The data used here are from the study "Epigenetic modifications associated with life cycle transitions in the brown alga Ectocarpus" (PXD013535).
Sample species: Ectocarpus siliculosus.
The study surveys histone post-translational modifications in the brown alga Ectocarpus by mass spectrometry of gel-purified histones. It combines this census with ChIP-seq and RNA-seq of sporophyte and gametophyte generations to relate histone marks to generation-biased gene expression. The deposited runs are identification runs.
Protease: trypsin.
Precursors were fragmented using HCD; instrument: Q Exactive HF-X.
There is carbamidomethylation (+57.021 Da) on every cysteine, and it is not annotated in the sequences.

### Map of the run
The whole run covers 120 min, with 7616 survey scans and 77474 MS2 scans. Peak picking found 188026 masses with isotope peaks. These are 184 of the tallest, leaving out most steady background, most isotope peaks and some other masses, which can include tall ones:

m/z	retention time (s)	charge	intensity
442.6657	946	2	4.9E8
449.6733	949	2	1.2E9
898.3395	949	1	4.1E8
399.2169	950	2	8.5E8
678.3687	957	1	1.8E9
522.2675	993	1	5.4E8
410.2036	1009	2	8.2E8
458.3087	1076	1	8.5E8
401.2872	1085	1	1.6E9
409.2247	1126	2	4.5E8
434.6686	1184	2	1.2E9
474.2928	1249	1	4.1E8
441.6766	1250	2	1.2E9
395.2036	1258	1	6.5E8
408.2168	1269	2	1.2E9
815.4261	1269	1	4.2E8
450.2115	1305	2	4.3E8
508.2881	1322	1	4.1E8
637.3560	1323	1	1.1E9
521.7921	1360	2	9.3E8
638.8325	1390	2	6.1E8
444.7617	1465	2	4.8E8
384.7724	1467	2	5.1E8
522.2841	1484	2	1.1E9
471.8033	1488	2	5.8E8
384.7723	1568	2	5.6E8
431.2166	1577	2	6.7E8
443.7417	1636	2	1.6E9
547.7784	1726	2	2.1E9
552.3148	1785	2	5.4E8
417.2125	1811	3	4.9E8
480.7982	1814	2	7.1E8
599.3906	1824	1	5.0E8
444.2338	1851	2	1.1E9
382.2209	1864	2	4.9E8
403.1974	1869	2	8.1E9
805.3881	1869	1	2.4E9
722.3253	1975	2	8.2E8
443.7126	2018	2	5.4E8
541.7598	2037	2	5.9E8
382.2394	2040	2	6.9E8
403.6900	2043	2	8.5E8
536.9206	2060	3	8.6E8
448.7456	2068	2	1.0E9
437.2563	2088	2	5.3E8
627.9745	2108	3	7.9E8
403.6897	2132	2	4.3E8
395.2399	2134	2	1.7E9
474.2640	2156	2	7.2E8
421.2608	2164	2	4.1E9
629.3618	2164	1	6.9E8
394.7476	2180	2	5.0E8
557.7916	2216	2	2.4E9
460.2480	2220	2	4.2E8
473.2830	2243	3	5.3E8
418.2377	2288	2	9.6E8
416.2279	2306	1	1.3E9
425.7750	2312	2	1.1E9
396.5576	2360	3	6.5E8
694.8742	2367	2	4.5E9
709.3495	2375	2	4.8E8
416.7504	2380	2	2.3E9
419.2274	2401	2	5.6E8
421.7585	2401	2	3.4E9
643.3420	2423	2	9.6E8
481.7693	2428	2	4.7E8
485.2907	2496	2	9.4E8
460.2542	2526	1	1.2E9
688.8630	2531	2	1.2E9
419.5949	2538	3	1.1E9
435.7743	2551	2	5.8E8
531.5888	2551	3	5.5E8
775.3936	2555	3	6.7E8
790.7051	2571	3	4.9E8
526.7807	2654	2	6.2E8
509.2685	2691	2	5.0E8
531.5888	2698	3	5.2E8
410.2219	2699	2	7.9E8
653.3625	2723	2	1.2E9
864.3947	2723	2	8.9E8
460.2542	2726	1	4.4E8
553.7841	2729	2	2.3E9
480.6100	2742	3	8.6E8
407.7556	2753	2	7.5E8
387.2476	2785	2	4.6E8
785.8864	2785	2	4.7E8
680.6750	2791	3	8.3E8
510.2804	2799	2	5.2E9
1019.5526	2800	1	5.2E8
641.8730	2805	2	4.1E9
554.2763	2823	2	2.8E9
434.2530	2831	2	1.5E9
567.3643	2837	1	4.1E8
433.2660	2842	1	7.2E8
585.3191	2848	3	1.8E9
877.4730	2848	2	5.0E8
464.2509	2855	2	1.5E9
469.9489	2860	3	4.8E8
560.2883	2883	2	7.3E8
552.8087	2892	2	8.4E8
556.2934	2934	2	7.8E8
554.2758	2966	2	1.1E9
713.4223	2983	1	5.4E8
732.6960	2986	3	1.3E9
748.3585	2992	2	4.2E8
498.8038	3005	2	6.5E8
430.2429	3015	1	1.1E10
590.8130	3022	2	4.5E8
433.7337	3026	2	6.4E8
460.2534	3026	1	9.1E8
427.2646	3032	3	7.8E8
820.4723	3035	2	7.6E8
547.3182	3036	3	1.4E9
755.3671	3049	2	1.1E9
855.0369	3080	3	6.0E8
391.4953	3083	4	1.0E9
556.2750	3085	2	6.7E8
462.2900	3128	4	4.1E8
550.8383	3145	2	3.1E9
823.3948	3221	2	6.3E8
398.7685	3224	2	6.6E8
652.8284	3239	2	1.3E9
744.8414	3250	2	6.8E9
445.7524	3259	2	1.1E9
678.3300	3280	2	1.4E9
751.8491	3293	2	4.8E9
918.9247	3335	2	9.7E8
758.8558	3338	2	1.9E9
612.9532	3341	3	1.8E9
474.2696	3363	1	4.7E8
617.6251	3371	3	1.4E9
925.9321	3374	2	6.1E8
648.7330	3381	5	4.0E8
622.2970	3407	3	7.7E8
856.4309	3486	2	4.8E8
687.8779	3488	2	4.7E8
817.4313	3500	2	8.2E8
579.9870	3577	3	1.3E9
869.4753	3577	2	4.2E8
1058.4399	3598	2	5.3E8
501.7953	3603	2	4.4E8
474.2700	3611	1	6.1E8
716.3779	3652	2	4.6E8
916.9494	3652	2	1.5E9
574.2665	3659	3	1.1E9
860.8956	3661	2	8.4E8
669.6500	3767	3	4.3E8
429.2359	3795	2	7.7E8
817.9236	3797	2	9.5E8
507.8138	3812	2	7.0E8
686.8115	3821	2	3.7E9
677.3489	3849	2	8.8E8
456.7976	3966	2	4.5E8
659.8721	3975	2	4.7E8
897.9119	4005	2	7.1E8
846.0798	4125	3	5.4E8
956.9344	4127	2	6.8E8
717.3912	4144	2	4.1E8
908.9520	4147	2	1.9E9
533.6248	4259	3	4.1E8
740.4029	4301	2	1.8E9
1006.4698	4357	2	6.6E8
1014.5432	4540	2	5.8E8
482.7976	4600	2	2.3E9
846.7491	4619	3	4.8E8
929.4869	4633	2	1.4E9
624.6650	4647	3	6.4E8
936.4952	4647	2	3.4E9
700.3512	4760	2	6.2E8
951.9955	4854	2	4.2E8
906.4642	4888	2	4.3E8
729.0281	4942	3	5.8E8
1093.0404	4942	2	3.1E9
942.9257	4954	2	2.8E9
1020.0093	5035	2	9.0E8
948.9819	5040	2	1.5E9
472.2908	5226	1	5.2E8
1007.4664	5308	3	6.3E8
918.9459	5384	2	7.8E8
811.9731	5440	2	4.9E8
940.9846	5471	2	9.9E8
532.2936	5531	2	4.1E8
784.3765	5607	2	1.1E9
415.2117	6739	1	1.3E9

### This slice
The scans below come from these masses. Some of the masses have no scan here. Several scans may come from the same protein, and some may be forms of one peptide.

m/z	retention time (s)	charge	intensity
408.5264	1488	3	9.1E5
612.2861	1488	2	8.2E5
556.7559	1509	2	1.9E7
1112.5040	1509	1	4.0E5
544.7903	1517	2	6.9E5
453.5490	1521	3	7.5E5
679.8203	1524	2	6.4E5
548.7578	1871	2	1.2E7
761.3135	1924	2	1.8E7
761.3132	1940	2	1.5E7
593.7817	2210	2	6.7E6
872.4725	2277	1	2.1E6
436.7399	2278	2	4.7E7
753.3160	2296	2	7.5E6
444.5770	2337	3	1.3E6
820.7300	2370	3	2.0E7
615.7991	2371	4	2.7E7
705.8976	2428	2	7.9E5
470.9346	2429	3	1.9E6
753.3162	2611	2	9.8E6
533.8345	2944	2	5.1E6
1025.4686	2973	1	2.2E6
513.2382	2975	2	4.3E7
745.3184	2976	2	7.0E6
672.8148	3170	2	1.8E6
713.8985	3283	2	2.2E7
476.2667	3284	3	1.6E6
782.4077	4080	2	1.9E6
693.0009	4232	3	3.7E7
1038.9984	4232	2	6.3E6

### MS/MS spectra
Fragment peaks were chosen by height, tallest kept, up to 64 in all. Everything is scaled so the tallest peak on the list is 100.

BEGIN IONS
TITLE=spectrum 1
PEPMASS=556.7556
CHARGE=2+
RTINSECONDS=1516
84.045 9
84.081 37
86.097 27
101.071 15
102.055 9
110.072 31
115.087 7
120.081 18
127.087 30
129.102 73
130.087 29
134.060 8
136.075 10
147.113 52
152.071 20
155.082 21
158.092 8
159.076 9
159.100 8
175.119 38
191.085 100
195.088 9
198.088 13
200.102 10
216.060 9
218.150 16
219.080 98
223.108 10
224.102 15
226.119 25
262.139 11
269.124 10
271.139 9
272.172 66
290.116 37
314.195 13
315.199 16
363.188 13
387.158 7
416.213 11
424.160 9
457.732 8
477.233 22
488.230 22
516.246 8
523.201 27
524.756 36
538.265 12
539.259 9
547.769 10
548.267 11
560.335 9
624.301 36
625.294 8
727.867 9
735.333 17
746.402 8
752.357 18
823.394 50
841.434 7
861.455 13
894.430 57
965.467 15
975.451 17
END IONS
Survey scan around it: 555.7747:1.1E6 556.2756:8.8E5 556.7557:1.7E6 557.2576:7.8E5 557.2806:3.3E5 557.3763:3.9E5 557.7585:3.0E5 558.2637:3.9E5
Assignments: 147.11 [y1], 262.14 [y2], 363.19 [y3], 477.23 [y4], 624.30 [y5], 752.36 [y6], 823.39 [y7], 894.43 [y8], 965.47 [y9], 219.08 [b2], 290.12 [b3], 129.10 [y1-H2O], 130.09 [y1-NH3], 735.33 [y6-NH3], 155.08 [b2-CH4SO], 226.12 [b3-CH4SO], 191.09 [a2], 524.76 [precursor-CH4SO 2+], 200.10 [internal-AQ], 271.14 [internal-AAQ], 84.05 [Imm-Q-NH3], 84.08 [Imm-K-NH3], 101.07 [Imm-Q], 120.08 [Imm-F]
ID: M[Oxidation]AAAQFNTDK
Assignment confidence: high
From: transketolase (Esi_0002_0327, D7FQF5)

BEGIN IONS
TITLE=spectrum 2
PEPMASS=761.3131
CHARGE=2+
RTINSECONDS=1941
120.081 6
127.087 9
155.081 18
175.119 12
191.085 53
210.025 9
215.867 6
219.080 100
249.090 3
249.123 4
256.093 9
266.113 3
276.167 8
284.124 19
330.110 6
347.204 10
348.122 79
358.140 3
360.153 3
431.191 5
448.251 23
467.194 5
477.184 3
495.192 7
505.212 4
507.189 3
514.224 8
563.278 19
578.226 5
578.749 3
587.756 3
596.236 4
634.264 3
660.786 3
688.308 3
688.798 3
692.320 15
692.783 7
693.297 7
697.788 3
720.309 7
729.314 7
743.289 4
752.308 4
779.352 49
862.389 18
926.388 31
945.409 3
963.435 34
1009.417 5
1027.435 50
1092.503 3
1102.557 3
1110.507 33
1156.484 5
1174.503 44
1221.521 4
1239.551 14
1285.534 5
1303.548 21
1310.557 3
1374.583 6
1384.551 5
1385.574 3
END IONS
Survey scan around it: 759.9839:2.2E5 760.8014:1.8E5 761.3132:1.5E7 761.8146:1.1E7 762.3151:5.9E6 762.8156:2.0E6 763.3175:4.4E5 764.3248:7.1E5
Assignments: 175.12 [y1], 276.17 [y2], 347.20 [y3], 448.25 [y4], 563.28 [y5], 692.32 [y6], 779.35 [y7], 926.39 [y8], 1027.44 [y9], 514.22 [y9 2+], 1174.50 [y10], 587.76 [y10 2+], 1303.55 [y11], 1374.58 [y12], 219.08 [b2], 348.12 [b3], 495.19 [b4], 596.24 [b5], 862.39 [y8-CH4SO], 963.44 [y9-CH4SO], 1009.42 [y9-H2O], 505.21 [y9-H2O 2+], 1110.51 [y10-CH4SO], 1156.48 [y10-H2O], 578.75 [y10-H2O 2+], 1239.55 [y11-CH4SO], 1285.53 [y11-H2O], 155.08 [b2-CH4SO], 284.12 [b3-CH4SO], 330.11 [b3-H2O], 431.19 [b4-CH4SO], 477.18 [b4-H2O], 578.23 [b5-H2O], 191.09 [a2], 467.19 [a4], 729.31 [precursor-CH4SO 2+], 752.31 [precursor-H2O 2+], 249.09 [internal-TM[Oxidation]], 249.12 [internal-FT], 120.08 [Imm-F]
ID: M[Oxidation]AEFTM[Oxidation]SEDTATR
Assignment confidence: high
From: transketolase (Esi_0002_0327, D7FQF5)

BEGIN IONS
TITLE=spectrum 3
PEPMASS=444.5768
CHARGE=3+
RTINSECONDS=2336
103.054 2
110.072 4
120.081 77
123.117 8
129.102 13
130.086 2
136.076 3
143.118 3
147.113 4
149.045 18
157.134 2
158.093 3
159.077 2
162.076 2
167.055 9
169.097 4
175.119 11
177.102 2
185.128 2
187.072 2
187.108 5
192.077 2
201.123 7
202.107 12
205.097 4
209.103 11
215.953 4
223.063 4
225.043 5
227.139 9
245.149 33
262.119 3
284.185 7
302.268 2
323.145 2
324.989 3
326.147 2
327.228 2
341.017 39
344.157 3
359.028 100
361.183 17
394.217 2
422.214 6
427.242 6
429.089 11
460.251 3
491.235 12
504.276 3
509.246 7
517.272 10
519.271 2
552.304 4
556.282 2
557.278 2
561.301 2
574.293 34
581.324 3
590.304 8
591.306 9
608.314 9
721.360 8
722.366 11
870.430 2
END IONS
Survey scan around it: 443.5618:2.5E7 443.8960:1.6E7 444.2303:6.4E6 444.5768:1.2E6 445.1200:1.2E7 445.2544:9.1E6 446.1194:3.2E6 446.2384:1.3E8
Assignments: 175.12 [y1], 504.28 [y4], 552.30 [y9 2+], 158.09 [y1-NH3], 201.12 [a2]
ID: DLKDLDKEVTR
Assignment confidence: fairly high
From: threonine--tRNA ligase (Esi_0152_0057, D8LFY0)
Probably co-isolated: AHGGVSVFGGVGER [z=3] - 209.10 [b2], 323.15 [b4], 361.18 [y3], 422.21 [b5], 460.25 [y4], 509.25 [b6], 517.27 [y5], 574.29 [y6], 608.31 [b7], 721.36 [y7]

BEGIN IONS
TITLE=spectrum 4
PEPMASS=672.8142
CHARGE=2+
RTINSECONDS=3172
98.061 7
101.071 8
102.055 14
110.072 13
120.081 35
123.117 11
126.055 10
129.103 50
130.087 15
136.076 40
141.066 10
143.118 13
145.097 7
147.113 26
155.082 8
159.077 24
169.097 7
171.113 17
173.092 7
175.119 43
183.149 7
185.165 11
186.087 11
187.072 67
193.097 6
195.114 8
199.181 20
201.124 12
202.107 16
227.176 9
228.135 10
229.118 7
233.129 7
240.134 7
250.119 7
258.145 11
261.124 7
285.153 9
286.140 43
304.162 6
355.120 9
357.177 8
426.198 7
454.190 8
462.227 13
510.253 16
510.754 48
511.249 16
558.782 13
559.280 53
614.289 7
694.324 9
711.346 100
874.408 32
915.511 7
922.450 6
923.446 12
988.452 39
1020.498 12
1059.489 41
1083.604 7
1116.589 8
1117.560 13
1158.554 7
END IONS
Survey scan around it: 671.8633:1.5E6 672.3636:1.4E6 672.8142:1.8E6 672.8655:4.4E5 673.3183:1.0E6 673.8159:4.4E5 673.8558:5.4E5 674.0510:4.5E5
Assignments: 175.12 [y1], 304.16 [y2], 614.29 [y4], 711.35 [y5], 874.41 [y6], 988.45 [y7], 1059.49 [y8], 1158.55 [y9], 187.07 [b2], 286.14 [b3], 357.18 [b4], 694.32 [y5-NH3], 454.19 [b5-NH3], 159.08 [a2], 258.15 [a3], 143.12 [internal-VA-CO], 171.11 [internal-VA], 186.09 [internal-AN], 201.12 [internal-EV-CO], 229.12 [internal-EV], 233.13 [internal-YP-CO], 261.12 [internal-YP], 102.06 [Imm-E], 120.08 [Imm-F], 136.08 [Imm-Y]
ID: GEVANYPYFER
Assignment confidence: high
From: Methionine synthase (MTR, D7FUT1)

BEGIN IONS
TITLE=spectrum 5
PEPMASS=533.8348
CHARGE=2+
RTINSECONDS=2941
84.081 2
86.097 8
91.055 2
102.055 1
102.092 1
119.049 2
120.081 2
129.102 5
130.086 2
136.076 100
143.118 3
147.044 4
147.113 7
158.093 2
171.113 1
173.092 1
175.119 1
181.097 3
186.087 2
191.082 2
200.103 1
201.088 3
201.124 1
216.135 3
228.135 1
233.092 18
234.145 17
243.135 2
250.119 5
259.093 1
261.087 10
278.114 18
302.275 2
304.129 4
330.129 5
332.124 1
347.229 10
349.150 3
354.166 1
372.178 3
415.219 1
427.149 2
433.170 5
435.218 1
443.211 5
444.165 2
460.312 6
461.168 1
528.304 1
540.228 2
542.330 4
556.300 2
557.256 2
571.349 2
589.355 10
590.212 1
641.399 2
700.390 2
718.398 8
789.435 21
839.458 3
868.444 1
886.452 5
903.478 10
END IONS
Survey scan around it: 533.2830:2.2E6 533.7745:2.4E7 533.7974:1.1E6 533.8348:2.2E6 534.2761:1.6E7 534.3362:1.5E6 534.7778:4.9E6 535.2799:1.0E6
Assignments: 147.11 [y1], 542.33 [y5], 641.40 [y6], 200.10 [b2], 129.10 [y1-H2O], 130.09 [y1-NH3], 84.08 [Imm-K-NH3], 86.10 [Imm-L/I]
ID: QALIVPVAQK
Assignment confidence: fairly high
From: threonine--tRNA ligase (Esi_0152_0057, D8LFY0)
Probably co-isolated: YNAEELLSK [z=2] - 234.15 [y2], 278.11 [b2], 347.23 [y3], 349.15 [b3], 460.31 [y4], 589.36 [y5], 718.40 [y6], 789.44 [y7], 903.48 [y8]

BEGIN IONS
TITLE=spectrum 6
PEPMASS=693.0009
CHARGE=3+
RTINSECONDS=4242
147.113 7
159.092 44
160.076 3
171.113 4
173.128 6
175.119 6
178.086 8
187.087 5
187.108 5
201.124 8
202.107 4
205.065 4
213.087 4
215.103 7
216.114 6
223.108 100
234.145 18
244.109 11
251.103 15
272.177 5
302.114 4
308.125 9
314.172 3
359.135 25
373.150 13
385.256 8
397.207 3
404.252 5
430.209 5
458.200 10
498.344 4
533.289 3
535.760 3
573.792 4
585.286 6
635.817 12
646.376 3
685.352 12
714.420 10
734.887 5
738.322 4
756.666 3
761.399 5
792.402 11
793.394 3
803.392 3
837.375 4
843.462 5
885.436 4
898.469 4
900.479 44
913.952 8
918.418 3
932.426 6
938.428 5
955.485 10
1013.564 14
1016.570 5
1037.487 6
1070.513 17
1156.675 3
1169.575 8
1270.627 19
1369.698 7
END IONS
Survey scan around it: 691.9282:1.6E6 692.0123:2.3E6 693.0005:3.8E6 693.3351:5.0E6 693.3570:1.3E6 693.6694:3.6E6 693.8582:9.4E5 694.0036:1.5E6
Assignments: 147.11 [y1], 234.15 [y2], 404.25 [y4], 533.29 [y5], 646.38 [y6], 761.40 [y7], 898.47 [y8], 955.49 [y9], 1070.51 [y10], 535.76 [y10 2+], 1169.58 [y11], 1270.63 [y12], 635.82 [y12 2+], 1369.70 [y13], 685.35 [y13 2+], 734.89 [y14 2+], 792.40 [y15 2+], 885.44 [y16 2+], 913.95 [y17 2+], 251.10 [b2], 308.13 [b3], 837.38 [b15 2+], 223.11 [a2], 171.11 [internal-AV], 173.13 [internal-VT-CO], 187.11 [internal-VS], 201.12 [internal-VT], 215.10 [internal-DV], 216.11 [internal-GW-CO], 244.11 [internal-GW], 302.11 [internal-WD], 314.17 [internal-DVV], 359.14 [internal-GWD], 159.09 [Imm-W]
ID: SYGWDVVTVDGHDLEAVSK
Assignment confidence: high
From: transketolase (Esi_0002_0327, D7FQF5)
Probably co-isolated: GEWLGESELPLR [z=2] - 175.12 [y1], 373.15 [b3], 385.26 [y3], 498.34 [y4], 714.42 [y6], 843.46 [y7], 900.48 [y8], 1013.56 [y9]

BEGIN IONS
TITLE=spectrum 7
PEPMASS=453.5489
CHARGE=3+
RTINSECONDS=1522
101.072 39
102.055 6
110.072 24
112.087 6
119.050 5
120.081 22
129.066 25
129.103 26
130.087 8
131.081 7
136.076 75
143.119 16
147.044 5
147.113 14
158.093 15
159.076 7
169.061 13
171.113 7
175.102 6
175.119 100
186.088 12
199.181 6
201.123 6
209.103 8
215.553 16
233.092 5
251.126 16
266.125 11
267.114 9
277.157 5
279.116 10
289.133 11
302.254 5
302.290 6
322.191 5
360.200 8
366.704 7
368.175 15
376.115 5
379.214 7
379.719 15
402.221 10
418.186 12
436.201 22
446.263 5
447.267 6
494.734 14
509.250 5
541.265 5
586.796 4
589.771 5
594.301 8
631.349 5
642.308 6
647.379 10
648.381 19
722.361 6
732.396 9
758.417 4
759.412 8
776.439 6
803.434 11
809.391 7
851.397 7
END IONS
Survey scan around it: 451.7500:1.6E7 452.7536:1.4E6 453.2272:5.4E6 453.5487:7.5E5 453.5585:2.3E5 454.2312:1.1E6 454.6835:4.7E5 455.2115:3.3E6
Assignments: 175.12 [y1], 631.35 [y5], 732.40 [y6], 366.70 [y6 2+], 803.43 [y7], 402.22 [y7 2+], 541.27 [y9 2+], 158.09 [y1-NH3], 589.77 [y10-NH3 2+], 376.12 [b3-NH3], 112.09 [Imm-R-NH3], 136.08 [Imm-Y]
ID: YNDYATNVKDR
Assignment confidence: high
From: threonine--tRNA ligase (Esi_0152_0057, D8LFY0)

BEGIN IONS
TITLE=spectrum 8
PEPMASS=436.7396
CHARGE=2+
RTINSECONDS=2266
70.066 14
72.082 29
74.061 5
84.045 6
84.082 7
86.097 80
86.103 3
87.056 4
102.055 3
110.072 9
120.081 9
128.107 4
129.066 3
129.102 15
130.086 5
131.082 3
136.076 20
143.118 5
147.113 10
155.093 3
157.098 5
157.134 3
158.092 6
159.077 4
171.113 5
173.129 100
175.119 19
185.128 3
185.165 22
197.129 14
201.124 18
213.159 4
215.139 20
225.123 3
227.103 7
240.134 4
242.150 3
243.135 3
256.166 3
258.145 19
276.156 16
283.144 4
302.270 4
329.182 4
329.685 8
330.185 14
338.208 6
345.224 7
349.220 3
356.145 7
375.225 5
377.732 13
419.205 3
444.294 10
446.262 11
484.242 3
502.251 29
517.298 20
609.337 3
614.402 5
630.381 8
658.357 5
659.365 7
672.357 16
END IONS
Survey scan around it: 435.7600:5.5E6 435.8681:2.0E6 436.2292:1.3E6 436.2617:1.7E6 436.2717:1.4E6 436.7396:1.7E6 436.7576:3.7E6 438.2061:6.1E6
Assignments: 147.11 [y1], 276.16 [y2], 502.25 [y4], 672.36 [y6], 201.12 [b2], 258.15 [b3], 129.10 [y1-H2O], 130.09 [y1-NH3], 484.24 [y4-H2O], 240.13 [b3-H2O], 173.13 [a2], 143.12 [internal-IG-CO], 171.11 [internal-IG], 227.10 [internal-PE], 356.15 [internal-PEE], 70.07 [Imm-P], 84.05 [Imm-E-H2O], 84.08 [Imm-K-NH3], 86.10 [Imm-L/I], 102.06 [Imm-E]
ID: SIGLPEEK
Assignment confidence: fairly high
From: transketolase (Esi_0002_0327, D7FQF5)

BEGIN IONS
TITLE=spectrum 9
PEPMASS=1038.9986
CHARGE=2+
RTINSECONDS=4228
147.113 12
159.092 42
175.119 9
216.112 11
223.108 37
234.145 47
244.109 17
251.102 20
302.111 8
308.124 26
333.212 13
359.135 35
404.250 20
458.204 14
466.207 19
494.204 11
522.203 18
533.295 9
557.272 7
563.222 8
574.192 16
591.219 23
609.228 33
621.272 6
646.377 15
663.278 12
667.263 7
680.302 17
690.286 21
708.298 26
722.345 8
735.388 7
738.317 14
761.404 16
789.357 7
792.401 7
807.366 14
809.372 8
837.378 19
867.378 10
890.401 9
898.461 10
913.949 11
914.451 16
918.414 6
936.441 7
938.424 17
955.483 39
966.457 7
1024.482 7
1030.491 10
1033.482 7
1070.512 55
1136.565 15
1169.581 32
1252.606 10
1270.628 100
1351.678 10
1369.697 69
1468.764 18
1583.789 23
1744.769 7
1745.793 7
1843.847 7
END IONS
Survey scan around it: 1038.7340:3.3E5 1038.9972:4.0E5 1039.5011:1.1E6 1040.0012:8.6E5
The same neutral mass as scan 6, in a different charge state and at about the same time. Shared peaks include that scan's y8, y9, y10, y11, y12, y13, y15 2+ and y17 2+.
Assignments: 147.11 [y1], 234.15 [y2], 333.21 [y3], 404.25 [y4], 533.30 [y5], 646.38 [y6], 761.40 [y7], 898.46 [y8], 955.48 [y9], 1070.51 [y10], 1169.58 [y11], 1270.63 [y12], 1369.70 [y13], 1468.76 [y14], 1583.79 [y15], 792.40 [y15 2+], 913.95 [y17 2+], 251.10 [b2], 308.12 [b3], 494.20 [b4], 609.23 [b5], 708.30 [b6], 807.37 [b7], 837.38 [b15 2+], 1744.77 [b16], 1843.85 [b17], 1252.61 [y12-H2O], 1351.68 [y13-H2O], 591.22 [b5-H2O], 690.29 [b6-H2O], 789.36 [b7-H2O], 890.40 [b8-H2O], 223.11 [a2], 466.21 [a4], 680.30 [a6], 1030.49 [precursor-NH3 2+], 216.11 [internal-GW-CO], 244.11 [internal-GW], 302.11 [internal-WD], 359.14 [internal-GWD], 458.20 [internal-GWDV], 159.09 [Imm-W], 914.45 [y17 2+ isotope]
ID: SYGWDVVTVDGHDLEAVSK
Assignment confidence: high
From: transketolase (Esi_0002_0327, D7FQF5)

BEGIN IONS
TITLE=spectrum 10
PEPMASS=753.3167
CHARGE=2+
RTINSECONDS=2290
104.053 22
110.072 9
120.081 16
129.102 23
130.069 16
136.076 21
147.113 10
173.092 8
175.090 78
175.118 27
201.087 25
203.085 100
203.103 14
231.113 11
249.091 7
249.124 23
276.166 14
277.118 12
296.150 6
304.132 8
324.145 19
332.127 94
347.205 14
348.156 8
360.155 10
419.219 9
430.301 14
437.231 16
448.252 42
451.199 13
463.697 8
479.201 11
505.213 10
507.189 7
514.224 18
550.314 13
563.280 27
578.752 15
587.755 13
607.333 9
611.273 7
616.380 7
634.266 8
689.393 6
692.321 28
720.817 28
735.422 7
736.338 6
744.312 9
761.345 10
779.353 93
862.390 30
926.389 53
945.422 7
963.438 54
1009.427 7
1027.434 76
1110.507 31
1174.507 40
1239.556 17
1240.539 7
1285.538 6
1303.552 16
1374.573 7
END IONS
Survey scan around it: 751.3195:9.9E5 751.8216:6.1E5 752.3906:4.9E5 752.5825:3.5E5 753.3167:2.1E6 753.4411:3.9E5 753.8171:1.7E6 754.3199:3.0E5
Compared with scan 2, this peptide measures about 15.99 Da lighter. Recurring here: scan 2's y7, y8, y9, y9 2+, y10, y10 2+, y11 and y12. Moved by the same mass: that scan's b2 to 203.09, b3 to 332.13, b4 to 479.20.
Assignments: 175.12 [y1], 276.17 [y2], 347.21 [y3], 448.25 [y4], 563.28 [y5], 692.32 [y6], 779.35 [y7], 926.39 [y8], 463.70 [y8 2+], 1027.43 [y9], 514.22 [y9 2+], 1174.51 [y10], 587.76 [y10 2+], 1303.55 [y11], 1374.57 [y12], 203.09 [b2], 332.13 [b3], 479.20 [b4], 761.35 [y7-H2O], 862.39 [y8-CH4SO], 963.44 [y9-CH4SO], 1009.43 [y9-H2O], 505.21 [y9-H2O 2+], 1110.51 [y10-CH4SO], 578.75 [y10-H2O 2+], 1239.56 [y11-CH4SO], 1285.54 [y11-H2O], 175.09 [a2], 304.13 [a3], 451.20 [a4], 744.31 [precursor-H2O 2+], 173.09 [internal-TA], 201.09 [internal-AE], 231.11 [internal-FT-H2O], 249.09 [internal-TM[Oxidation]], 249.12 [internal-FT], 277.12 [internal-EF], 348.16 [internal-AEF], 104.05 [Imm-M], 120.08 [Imm-F]
ID: MAEFTM[Oxidation]SEDTATR
Assignment confidence: high
From: transketolase (Esi_0002_0327, D7FQF5)

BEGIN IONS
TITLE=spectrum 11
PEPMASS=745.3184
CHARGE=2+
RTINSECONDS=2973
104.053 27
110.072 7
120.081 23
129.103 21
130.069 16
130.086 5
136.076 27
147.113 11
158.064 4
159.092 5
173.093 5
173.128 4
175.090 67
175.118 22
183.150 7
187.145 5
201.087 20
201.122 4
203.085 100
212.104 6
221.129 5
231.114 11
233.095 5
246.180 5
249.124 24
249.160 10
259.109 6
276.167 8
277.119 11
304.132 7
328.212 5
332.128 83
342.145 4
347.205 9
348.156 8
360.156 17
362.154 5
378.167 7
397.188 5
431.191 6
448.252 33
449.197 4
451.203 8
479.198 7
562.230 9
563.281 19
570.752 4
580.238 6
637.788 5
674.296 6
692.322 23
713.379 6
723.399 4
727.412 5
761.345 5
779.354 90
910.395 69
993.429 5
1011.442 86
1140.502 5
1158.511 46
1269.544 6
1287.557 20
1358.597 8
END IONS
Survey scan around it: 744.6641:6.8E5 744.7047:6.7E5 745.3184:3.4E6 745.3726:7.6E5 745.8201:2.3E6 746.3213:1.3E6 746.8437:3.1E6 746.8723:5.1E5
Compared with scan 10, this peptide measures about 16.00 Da lighter. Shared peaks include that scan's b4, y1, y2, y3, y4, y5, y6 and y7. Shifted by that mass: scan 10's y8 to 910.40, y9 to 1011.44, y10 to 1158.51, y11 to 1287.56, y12 to 1358.60.
Assignments: 175.12 [y1], 276.17 [y2], 347.21 [y3], 448.25 [y4], 563.28 [y5], 692.32 [y6], 779.35 [y7], 910.40 [y8], 1011.44 [y9], 1158.51 [y10], 1287.56 [y11], 1358.60 [y12], 203.09 [b2], 332.13 [b3], 479.20 [b4], 761.35 [y7-H2O], 993.43 [y9-H2O], 1140.50 [y10-H2O], 570.75 [y10-H2O 2+], 1269.54 [y11-H2O], 562.23 [b5-H2O], 175.09 [a2], 304.13 [a3], 451.20 [a4], 173.09 [internal-TA], 201.09 [internal-AE], 221.13 [internal-FT-CO], 231.11 [internal-FT-H2O], 233.10 [internal-TM], 249.12 [internal-FT], 259.11 [internal-EF-H2O], 277.12 [internal-EF], 348.16 [internal-AEF], 360.16 [internal-EFT-H2O], 378.17 [internal-EFT], 104.05 [Imm-M], 120.08 [Imm-F]
ID: MAEFTMSEDTATR
Assignment confidence: high
From: transketolase (Esi_0002_0327, D7FQF5)

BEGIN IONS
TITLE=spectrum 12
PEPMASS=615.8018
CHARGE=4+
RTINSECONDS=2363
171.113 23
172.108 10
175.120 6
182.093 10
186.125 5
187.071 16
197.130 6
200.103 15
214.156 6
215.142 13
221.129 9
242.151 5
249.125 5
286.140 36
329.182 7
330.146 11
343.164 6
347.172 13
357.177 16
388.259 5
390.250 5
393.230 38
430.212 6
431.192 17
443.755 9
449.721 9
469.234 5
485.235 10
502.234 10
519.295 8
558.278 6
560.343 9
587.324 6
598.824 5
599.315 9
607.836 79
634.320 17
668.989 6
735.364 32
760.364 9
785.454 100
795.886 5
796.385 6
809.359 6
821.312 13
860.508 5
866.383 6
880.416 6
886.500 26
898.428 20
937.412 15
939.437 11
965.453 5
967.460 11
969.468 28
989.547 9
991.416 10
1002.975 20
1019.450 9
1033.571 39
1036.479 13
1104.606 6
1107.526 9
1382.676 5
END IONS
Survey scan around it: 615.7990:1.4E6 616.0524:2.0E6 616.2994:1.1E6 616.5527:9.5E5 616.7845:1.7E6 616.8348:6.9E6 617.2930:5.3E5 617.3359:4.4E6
Assignments: 390.25 [y3], 519.30 [y4], 634.32 [y5], 735.36 [y6], 898.43 [y7], 449.72 [y7 2+], 969.47 [y8], 485.24 [y8 2+], 1382.68 [y13], 760.36 [y14 2+], 795.89 [y15 2+], 967.46 [y19 2+], 1002.98 [y20 2+], 668.99 [y20 3+], 171.11 [b2], 286.14 [b3], 357.18 [b4], 880.42 [y7-H2O], 1107.53 [y10-H2O], 329.18 [a4], 242.15 [internal-AVA], 796.39 [y15 2+ isotope]
ID: GIDAVAGTNAAHGEAGVAYTDESRK
Assignment confidence: high
From: transketolase (Esi_0002_0327, D7FQF5)

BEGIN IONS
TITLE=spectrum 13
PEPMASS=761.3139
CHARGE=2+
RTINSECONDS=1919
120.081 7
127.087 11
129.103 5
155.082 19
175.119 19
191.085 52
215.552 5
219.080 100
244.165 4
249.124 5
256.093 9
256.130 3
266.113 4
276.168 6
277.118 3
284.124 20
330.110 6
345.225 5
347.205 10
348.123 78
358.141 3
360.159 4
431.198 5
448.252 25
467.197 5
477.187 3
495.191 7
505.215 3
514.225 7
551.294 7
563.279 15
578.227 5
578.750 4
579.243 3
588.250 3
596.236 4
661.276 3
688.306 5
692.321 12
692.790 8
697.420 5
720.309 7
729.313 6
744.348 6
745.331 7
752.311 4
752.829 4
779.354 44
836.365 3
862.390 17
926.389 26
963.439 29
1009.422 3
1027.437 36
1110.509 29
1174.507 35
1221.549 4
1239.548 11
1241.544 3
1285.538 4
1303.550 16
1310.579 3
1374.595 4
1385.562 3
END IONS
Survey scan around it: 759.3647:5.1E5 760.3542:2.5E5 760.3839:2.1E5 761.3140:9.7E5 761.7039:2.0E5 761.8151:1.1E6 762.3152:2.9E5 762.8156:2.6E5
Same precursor as scan 2 and at about the same time. The peaks in common include that scan's y6, y7, y8, y9, y9 2+, y10, y11 and y12.
Assignments: 175.12 [y1], 276.17 [y2], 347.21 [y3], 448.25 [y4], 563.28 [y5], 692.32 [y6], 779.35 [y7], 926.39 [y8], 1027.44 [y9], 514.23 [y9 2+], 1174.51 [y10], 1303.55 [y11], 1374.60 [y12], 219.08 [b2], 348.12 [b3], 495.19 [b4], 596.24 [b5], 862.39 [y8-CH4SO], 963.44 [y9-CH4SO], 1009.42 [y9-H2O], 505.22 [y9-H2O 2+], 1110.51 [y10-CH4SO], 578.75 [y10-H2O 2+], 579.24 [y10-NH3 2+], 1239.55 [y11-CH4SO], 1285.54 [y11-H2O], 155.08 [b2-CH4SO], 284.12 [b3-CH4SO], 330.11 [b3-H2O], 578.23 [b5-H2O], 191.09 [a2], 467.20 [a4], 729.31 [precursor-CH4SO 2+], 752.31 [precursor-H2O 2+], 249.12 [internal-FT], 277.12 [internal-EF], 120.08 [Imm-F]
ID: M[Oxidation]AEFTM[Oxidation]SEDTATR
Assignment confidence: high
From: transketolase (Esi_0002_0327, D7FQF5)

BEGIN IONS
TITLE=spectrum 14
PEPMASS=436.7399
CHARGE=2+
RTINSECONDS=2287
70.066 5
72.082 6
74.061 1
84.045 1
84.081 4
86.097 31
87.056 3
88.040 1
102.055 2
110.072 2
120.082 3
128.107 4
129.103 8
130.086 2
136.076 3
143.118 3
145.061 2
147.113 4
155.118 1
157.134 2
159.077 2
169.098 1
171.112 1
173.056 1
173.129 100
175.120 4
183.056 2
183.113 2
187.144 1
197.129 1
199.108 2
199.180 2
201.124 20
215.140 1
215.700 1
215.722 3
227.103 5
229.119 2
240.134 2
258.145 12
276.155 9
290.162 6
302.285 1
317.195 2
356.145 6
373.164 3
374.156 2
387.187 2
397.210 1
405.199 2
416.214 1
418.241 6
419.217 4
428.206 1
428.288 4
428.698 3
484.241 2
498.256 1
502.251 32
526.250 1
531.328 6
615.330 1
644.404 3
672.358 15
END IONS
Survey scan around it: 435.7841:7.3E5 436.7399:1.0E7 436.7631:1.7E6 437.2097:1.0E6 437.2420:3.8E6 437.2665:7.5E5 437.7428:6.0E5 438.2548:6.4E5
Same precursor as scan 8 and at about the same time. Recurring here: scan 8's b2, b3, y1, y2, y4 and y6.
Assignments: 147.11 [y1], 276.16 [y2], 405.20 [y3], 502.25 [y4], 615.33 [y5], 672.36 [y6], 201.12 [b2], 258.15 [b3], 129.10 [y1-H2O], 130.09 [y1-NH3], 387.19 [y3-H2O], 484.24 [y4-H2O], 183.11 [b2-H2O], 240.13 [b3-H2O], 173.13 [a2], 143.12 [internal-IG-CO], 171.11 [internal-IG], 199.11 [internal-PE-CO], 227.10 [internal-PE], 356.15 [internal-PEE], 397.21 [internal-GLPE], 70.07 [Imm-P], 84.05 [Imm-E-H2O], 84.08 [Imm-K-NH3], 86.10 [Imm-L/I], 102.06 [Imm-E]
ID: SIGLPEEK
Assignment confidence: high
From: transketolase (Esi_0002_0327, D7FQF5)

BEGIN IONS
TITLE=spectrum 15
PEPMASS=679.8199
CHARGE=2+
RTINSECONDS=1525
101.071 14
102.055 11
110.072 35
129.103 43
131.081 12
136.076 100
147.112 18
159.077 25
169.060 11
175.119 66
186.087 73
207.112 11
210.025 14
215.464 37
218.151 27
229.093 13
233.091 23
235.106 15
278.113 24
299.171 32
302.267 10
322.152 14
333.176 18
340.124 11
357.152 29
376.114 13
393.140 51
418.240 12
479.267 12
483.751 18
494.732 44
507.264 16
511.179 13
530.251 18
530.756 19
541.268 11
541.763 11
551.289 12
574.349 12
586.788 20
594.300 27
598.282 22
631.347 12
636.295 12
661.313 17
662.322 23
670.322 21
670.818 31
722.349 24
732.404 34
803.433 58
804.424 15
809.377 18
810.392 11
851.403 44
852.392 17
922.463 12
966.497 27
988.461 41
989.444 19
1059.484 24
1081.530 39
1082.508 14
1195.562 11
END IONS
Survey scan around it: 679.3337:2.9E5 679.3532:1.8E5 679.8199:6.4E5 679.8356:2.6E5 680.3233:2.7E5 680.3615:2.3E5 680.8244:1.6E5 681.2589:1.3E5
Same neutral mass as scan 7, in a different charge state and at about the same time. The peaks in common include that scan's y1, y5, y6, y7 and y9 2+.
Assignments: 175.12 [y1], 418.24 [y3], 631.35 [y5], 732.40 [y6], 803.43 [y7], 966.50 [y8], 483.75 [y8 2+], 1081.53 [y9], 541.27 [y9 2+], 1195.56 [y10], 598.28 [y10 2+], 278.11 [b2], 393.14 [b3], 376.11 [b3-NH3], 670.82 [precursor-H2O 2+], 136.08 [Imm-Y]
ID: YNDYATNVKDR
Assignment confidence: high
From: threonine--tRNA ligase (Esi_0152_0057, D8LFY0)

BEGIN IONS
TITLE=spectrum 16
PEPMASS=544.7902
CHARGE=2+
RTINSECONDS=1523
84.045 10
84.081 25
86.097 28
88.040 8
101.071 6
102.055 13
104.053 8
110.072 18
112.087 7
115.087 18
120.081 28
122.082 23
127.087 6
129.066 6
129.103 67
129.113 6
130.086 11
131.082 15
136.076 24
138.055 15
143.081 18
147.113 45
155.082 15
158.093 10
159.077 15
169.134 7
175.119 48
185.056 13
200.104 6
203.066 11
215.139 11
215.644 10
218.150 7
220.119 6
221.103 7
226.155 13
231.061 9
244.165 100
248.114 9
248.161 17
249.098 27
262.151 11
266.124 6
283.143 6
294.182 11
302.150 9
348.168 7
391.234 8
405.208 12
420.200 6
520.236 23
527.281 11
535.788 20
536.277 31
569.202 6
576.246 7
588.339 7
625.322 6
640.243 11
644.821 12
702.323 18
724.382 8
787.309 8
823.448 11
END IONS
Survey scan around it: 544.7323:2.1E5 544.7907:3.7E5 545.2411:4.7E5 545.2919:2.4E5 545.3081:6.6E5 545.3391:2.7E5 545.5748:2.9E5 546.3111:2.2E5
Assignments: 147.11 [y1], 248.16 [y2], 625.32 [y5], 724.38 [y6], 823.45 [y7], 266.12 [b2], 129.10 [y1-H2O], 130.09 [y1-NH3], 248.11 [b2-H2O], 249.10 [b2-NH3], 348.17 [b3-NH3], 101.07 [a1], 535.79 [precursor-H2O 2+], 536.28 [precursor-NH3 2+], 84.05 [Imm-E-H2O], 84.08 [Imm-K-NH3], 102.06 [Imm-E], 110.07 [Imm-H], 120.08 [Imm-F]
ID: QHVVFTETK
Assignment confidence: high
From: 50S ribosomal protein L33 (Esi_0120_0053, D7FIH2)

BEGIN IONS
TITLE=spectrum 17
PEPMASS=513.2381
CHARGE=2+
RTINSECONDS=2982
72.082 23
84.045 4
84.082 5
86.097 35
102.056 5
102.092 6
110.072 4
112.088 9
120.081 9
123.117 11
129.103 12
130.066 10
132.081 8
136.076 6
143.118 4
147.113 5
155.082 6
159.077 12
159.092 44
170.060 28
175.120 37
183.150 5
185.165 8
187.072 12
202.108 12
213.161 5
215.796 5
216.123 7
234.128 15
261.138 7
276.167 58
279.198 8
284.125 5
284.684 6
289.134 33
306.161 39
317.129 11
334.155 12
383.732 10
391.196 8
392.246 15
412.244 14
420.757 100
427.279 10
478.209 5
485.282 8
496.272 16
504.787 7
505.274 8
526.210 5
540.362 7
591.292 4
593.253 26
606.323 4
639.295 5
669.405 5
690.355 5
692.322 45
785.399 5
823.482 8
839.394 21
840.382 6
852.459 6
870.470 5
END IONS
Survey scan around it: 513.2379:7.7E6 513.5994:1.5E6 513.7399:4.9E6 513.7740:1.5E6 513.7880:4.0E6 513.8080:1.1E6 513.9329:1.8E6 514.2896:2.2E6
Assignments: 175.12 [y1], 276.17 [y2], 391.20 [y3], 593.25 [y5], 692.32 [y6], 839.39 [y7], 334.16 [b2], 306.16 [a2], 72.08 [Imm-V], 112.09 [Imm-R-NH3], 120.08 [Imm-F], 159.09 [Imm-W]
ID: WFVSDDTR
Assignment confidence: high
From: transketolase (Esi_0002_0327, D7FQF5)
Probably co-isolated: VCEHIPIVLCGNK [z=3] - 147.11 [y1], 478.21 [y4], 526.21 [b4], 591.29 [y5], 639.30 [b5]

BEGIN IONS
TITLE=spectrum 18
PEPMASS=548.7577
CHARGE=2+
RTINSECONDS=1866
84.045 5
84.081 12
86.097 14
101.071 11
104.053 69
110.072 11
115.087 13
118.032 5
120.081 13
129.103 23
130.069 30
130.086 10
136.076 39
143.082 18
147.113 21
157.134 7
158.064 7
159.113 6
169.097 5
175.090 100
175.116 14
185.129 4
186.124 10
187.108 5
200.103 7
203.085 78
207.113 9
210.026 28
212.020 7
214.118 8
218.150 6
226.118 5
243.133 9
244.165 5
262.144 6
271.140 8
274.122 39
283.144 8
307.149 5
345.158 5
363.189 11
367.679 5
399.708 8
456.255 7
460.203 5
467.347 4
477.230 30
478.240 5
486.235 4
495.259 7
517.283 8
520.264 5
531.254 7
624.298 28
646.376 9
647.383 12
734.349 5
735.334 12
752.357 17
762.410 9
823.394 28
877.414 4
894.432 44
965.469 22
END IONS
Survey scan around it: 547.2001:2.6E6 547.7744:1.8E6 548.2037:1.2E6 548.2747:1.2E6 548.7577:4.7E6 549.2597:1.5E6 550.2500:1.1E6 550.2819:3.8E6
Compared with scan 1, the neutral mass is about 16.00 Da lighter. Shared peaks include scan 1's y1, y3, y4, y5, y6, y7, y8 and y9. Moved by the same mass: scan 1's b2 to 203.09, b3 to 274.12.
Assignments: 147.11 [y1], 363.19 [y3], 477.23 [y4], 624.30 [y5], 752.36 [y6], 823.39 [y7], 894.43 [y8], 965.47 [y9], 203.09 [b2], 274.12 [b3], 345.16 [b4], 129.10 [y1-H2O], 130.09 [y1-NH3], 460.20 [y4-NH3], 734.35 [y6-H2O], 735.33 [y6-NH3], 367.68 [y6-H2O 2+], 877.41 [y8-NH3], 175.09 [a2], 115.09 [internal-AA-CO], 143.08 [internal-AA], 200.10 [internal-AQ], 214.12 [internal-AAA], 271.14 [internal-AAQ], 84.05 [Imm-Q-NH3], 84.08 [Imm-K-NH3], 101.07 [Imm-Q], 104.05 [Imm-M], 120.08 [Imm-F]
ID: MAAAQFNTDK
Assignment confidence: high
From: transketolase (Esi_0002_0327, D7FQF5)

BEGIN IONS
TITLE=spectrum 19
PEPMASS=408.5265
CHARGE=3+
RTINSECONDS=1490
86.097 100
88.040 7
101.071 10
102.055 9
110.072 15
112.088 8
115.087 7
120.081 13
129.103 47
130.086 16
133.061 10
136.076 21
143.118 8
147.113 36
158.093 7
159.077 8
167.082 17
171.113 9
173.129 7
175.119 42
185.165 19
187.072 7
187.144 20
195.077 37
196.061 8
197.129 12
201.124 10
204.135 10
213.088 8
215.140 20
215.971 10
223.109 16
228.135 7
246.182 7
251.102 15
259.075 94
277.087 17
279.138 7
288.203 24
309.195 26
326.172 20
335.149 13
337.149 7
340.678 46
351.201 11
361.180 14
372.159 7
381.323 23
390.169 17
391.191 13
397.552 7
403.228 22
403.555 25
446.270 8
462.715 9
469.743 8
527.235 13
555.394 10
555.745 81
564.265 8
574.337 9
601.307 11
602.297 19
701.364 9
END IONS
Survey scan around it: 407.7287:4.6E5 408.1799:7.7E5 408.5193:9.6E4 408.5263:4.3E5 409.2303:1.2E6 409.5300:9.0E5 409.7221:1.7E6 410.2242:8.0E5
Assignments: 175.12 [y1], 361.18 [y3], 340.68 [y5 2+], 462.72 [y7 2+], 527.24 [y8 2+], 555.75 [y9 2+], 171.11 [b2], 158.09 [y1-NH3], 143.12 [a2], 86.10 [Imm-L/I], 88.04 [Imm-D], 102.06 [Imm-E], 112.09 [Imm-R-NH3], 136.08 [Imm-Y]
ID: LGEEDYRGER
Assignment confidence: high
From: Methionine synthase (MTR, D7FUT1)

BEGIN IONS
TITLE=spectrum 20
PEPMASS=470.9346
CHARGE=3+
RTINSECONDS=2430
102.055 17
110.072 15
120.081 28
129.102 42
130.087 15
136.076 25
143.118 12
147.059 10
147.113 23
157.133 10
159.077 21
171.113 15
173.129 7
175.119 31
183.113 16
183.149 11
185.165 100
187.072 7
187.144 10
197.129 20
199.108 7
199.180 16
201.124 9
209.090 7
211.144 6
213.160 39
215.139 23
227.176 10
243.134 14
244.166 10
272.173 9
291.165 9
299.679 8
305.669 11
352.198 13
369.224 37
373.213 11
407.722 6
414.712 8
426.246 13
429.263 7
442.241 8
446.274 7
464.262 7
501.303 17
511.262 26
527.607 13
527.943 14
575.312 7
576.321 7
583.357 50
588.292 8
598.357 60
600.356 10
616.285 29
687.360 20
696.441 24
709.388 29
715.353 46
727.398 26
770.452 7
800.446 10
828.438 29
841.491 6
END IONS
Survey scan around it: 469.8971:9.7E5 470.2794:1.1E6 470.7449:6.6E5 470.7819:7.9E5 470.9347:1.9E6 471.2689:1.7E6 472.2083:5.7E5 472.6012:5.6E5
Assignments: 147.11 [y1], 501.30 [y5], 598.36 [y6], 299.68 [y6 2+], 171.11 [b2], 129.10 [y1-H2O], 130.09 [y1-NH3], 291.17 [y6-NH3 2+], 576.32 [y11-H2O 2+], 143.12 [a2]
ID: AVARALACPSPGLK
Assignment confidence: fairly high
From: Anaphase-promoting complex subunit 5 (APC5, D7FTQ0)

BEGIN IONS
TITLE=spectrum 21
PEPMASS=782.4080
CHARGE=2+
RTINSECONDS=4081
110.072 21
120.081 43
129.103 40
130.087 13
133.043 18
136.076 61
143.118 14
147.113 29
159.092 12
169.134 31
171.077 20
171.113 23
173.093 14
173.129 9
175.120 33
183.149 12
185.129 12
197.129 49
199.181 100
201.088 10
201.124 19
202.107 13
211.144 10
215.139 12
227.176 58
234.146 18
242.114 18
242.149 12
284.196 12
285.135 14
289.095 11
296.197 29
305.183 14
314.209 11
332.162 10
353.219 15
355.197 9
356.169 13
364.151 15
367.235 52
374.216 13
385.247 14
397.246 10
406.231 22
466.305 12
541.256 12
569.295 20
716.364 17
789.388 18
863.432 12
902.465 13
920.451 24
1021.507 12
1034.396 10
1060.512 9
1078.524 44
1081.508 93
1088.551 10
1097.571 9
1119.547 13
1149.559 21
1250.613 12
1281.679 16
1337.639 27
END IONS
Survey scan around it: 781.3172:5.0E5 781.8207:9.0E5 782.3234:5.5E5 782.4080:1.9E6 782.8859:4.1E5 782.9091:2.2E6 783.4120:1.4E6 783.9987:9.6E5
Assignments: 147.11 [y1], 234.15 [y2], 305.18 [y3], 406.23 [y4], 569.30 [y5], 716.36 [y6], 863.43 [y7], 920.45 [y8], 1021.51 [y9], 1078.52 [y10], 1149.56 [y11], 1250.61 [y12], 1337.64 [y13], 227.18 [b2], 314.21 [b3], 129.10 [y1-H2O], 130.09 [y1-NH3], 1060.51 [y10-H2O], 296.20 [b3-H2O], 397.25 [b4-H2O], 199.18 [a2], 173.09 [internal-TA], 173.13 [internal-LS-CO], 201.12 [internal-LS], 120.08 [Imm-F], 136.08 [Imm-Y]
ID: LLSTAGTGFFYTASK
Assignment confidence: high
From: 50S ribosomal protein L33 (Esi_0120_0053, D7FIH2)

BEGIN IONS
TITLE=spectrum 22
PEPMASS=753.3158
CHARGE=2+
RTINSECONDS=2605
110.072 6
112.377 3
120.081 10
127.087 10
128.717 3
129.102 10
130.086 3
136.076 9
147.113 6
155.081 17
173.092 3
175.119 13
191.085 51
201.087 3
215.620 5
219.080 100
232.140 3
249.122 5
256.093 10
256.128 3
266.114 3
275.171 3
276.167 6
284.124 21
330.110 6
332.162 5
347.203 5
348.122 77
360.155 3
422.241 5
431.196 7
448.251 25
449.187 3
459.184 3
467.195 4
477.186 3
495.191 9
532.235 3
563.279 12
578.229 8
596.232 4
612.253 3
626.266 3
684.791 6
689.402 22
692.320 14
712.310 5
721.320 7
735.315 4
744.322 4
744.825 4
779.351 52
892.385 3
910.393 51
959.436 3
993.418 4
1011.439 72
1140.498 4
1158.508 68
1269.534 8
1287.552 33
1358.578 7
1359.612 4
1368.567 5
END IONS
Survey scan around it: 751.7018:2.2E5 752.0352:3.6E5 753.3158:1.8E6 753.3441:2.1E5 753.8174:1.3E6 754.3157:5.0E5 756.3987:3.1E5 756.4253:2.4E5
Same precursor as scan 10, but 5 min later. A modification may sit on another residue here, which would move the fragments between the two sites. Recurring here: scan 10's y1, y2, y3, y4, y5, y6 and y7.
Assignments: 175.12 [y1], 276.17 [y2], 347.20 [y3], 448.25 [y4], 563.28 [y5], 692.32 [y6], 779.35 [y7], 910.39 [y8], 1011.44 [y9], 1158.51 [y10], 1287.55 [y11], 1358.58 [y12], 219.08 [b2], 348.12 [b3], 495.19 [b4], 596.23 [b5], 892.39 [y8-H2O], 1140.50 [y10-H2O], 1269.53 [y11-H2O], 155.08 [b2-CH4SO], 284.12 [b3-CH4SO], 330.11 [b3-H2O], 578.23 [b5-H2O], 191.09 [a2], 467.20 [a4], 721.32 [precursor-CH4SO 2+], 173.09 [internal-TA], 201.09 [internal-AE], 249.12 [internal-FT], 120.08 [Imm-F]
ID: M[Oxidation]AEFTMSEDTATR
Assignment confidence: high
From: transketolase (Esi_0002_0327, D7FQF5)

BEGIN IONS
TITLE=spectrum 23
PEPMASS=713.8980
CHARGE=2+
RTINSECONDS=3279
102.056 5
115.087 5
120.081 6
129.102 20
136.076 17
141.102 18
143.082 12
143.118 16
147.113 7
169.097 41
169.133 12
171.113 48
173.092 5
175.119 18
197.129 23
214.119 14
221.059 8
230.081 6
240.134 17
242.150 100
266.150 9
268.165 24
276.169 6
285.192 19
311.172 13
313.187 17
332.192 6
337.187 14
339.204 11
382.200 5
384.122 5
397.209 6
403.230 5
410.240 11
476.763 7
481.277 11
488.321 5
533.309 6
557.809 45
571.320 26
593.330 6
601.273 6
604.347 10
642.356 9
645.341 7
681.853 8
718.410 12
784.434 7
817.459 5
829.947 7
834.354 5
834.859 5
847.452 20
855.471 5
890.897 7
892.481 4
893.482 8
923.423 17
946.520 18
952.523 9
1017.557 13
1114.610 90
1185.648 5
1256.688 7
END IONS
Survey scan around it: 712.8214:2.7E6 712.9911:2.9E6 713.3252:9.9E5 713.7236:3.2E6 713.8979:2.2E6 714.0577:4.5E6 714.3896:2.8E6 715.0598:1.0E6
Assignments: 175.12 [y1], 276.17 [y2], 488.32 [y4], 718.41 [y6], 847.45 [y7], 946.52 [y8], 1017.56 [y9], 1114.61 [y10], 557.81 [y10 2+], 1185.65 [y11], 593.33 [y11 2+], 1256.69 [y12], 171.11 [b2], 242.15 [b3], 313.19 [b4], 410.24 [b5], 481.28 [b6], 143.12 [a2], 285.19 [a4], 115.09 [internal-AA-CO], 141.10 [internal-AP-CO], 143.08 [internal-AA], 169.10 [internal-AP], 214.12 [internal-AAA], 240.13 [internal-AAP], 268.17 [internal-PAV], 311.17 [internal-AAAP], 339.20 [internal-APAV], 397.21 [internal-PAVE], 102.06 [Imm-E]
ID: VAAAPAVETEVLTR
Assignment confidence: high
From: transketolase (Esi_0002_0327, D7FQF5)

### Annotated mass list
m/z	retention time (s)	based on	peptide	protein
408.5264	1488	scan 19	LGEEDYRGER	MTR
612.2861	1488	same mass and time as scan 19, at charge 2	LGEEDYRGER	MTR
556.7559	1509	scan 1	M[Oxidation]AAAQFNTDK	transketolase (D7FQF5)
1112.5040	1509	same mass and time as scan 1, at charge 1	M[Oxidation]AAAQFNTDK	transketolase (D7FQF5)
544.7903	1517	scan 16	QHVVFTETK	50S ribosomal protein L33 (D7FIH2)
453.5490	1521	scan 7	YNDYATNVKDR	threonine--tRNA ligase (D8LFY0)
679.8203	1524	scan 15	YNDYATNVKDR	threonine--tRNA ligase (D8LFY0)
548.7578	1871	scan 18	MAAAQFNTDK	transketolase (D7FQF5)
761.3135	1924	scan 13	M[Oxidation]AEFTM[Oxidation]SEDTATR	transketolase (D7FQF5)
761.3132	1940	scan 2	M[Oxidation]AEFTM[Oxidation]SEDTATR	transketolase (D7FQF5)
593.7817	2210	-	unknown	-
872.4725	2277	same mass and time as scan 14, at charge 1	SIGLPEEK	transketolase (D7FQF5)
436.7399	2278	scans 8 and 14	SIGLPEEK	transketolase (D7FQF5)
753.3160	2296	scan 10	MAEFTM[Oxidation]SEDTATR	transketolase (D7FQF5)
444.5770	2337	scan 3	DLKDLDKEVTR	threonine--tRNA ligase (D8LFY0)
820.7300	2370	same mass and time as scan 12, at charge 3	GIDAVAGTNAAHGEAGVAYTDESRK	transketolase (D7FQF5)
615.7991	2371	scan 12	GIDAVAGTNAAHGEAGVAYTDESRK	transketolase (D7FQF5)
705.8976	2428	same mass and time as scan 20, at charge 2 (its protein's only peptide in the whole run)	AVARALACPSPGLK	APC5 (rests on one peptide)
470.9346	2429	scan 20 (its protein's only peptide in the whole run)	AVARALACPSPGLK	APC5 (rests on one peptide)
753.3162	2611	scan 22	M[Oxidation]AEFTMSEDTATR	transketolase (D7FQF5)
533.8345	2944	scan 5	QALIVPVAQK	threonine--tRNA ligase (D8LFY0)
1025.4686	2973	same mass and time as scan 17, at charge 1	WFVSDDTR	transketolase (D7FQF5)
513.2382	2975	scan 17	WFVSDDTR	transketolase (D7FQF5)
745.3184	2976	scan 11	MAEFTMSEDTATR	transketolase (D7FQF5)
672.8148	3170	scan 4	GEVANYPYFER	MTR
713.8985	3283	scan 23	VAAAPAVETEVLTR	transketolase (D7FQF5)
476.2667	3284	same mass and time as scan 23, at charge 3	VAAAPAVETEVLTR	transketolase (D7FQF5)
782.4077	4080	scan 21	LLSTAGTGFFYTASK	50S ribosomal protein L33 (D7FIH2)
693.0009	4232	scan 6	SYGWDVVTVDGHDLEAVSK	transketolase (D7FQF5)
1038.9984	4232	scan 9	SYGWDVVTVDGHDLEAVSK	transketolase (D7FQF5)

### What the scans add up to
- Scans 1, 2, 6, 8, 9, 10, 11, 12, 13, 14, 17, 18, 22 and 23: 7 peptides of transketolase (Esi_0002_0327, D7FQF5). These scans cover residues 53-66, 198-207, 258-270, 273-291 and 316-356 of its 729 residues.
- Scans 3, 5, 7 and 15: 3 peptides of threonine--tRNA ligase (Esi_0152_0057, D8LFY0). These scans cover residues 272-282 and 614-634 of its 704 residues.
- Scans 4 and 19: 2 peptides of Methionine synthase (MTR, D7FUT1). These scans cover residues 12-22 and 55-64 of its 82 residues.
- Scans 16 and 21: 2 peptides of 50S ribosomal protein L33 (Esi_0120_0053, D7FIH2). These scans cover residues 13-27 and 47-55 of its 57 residues.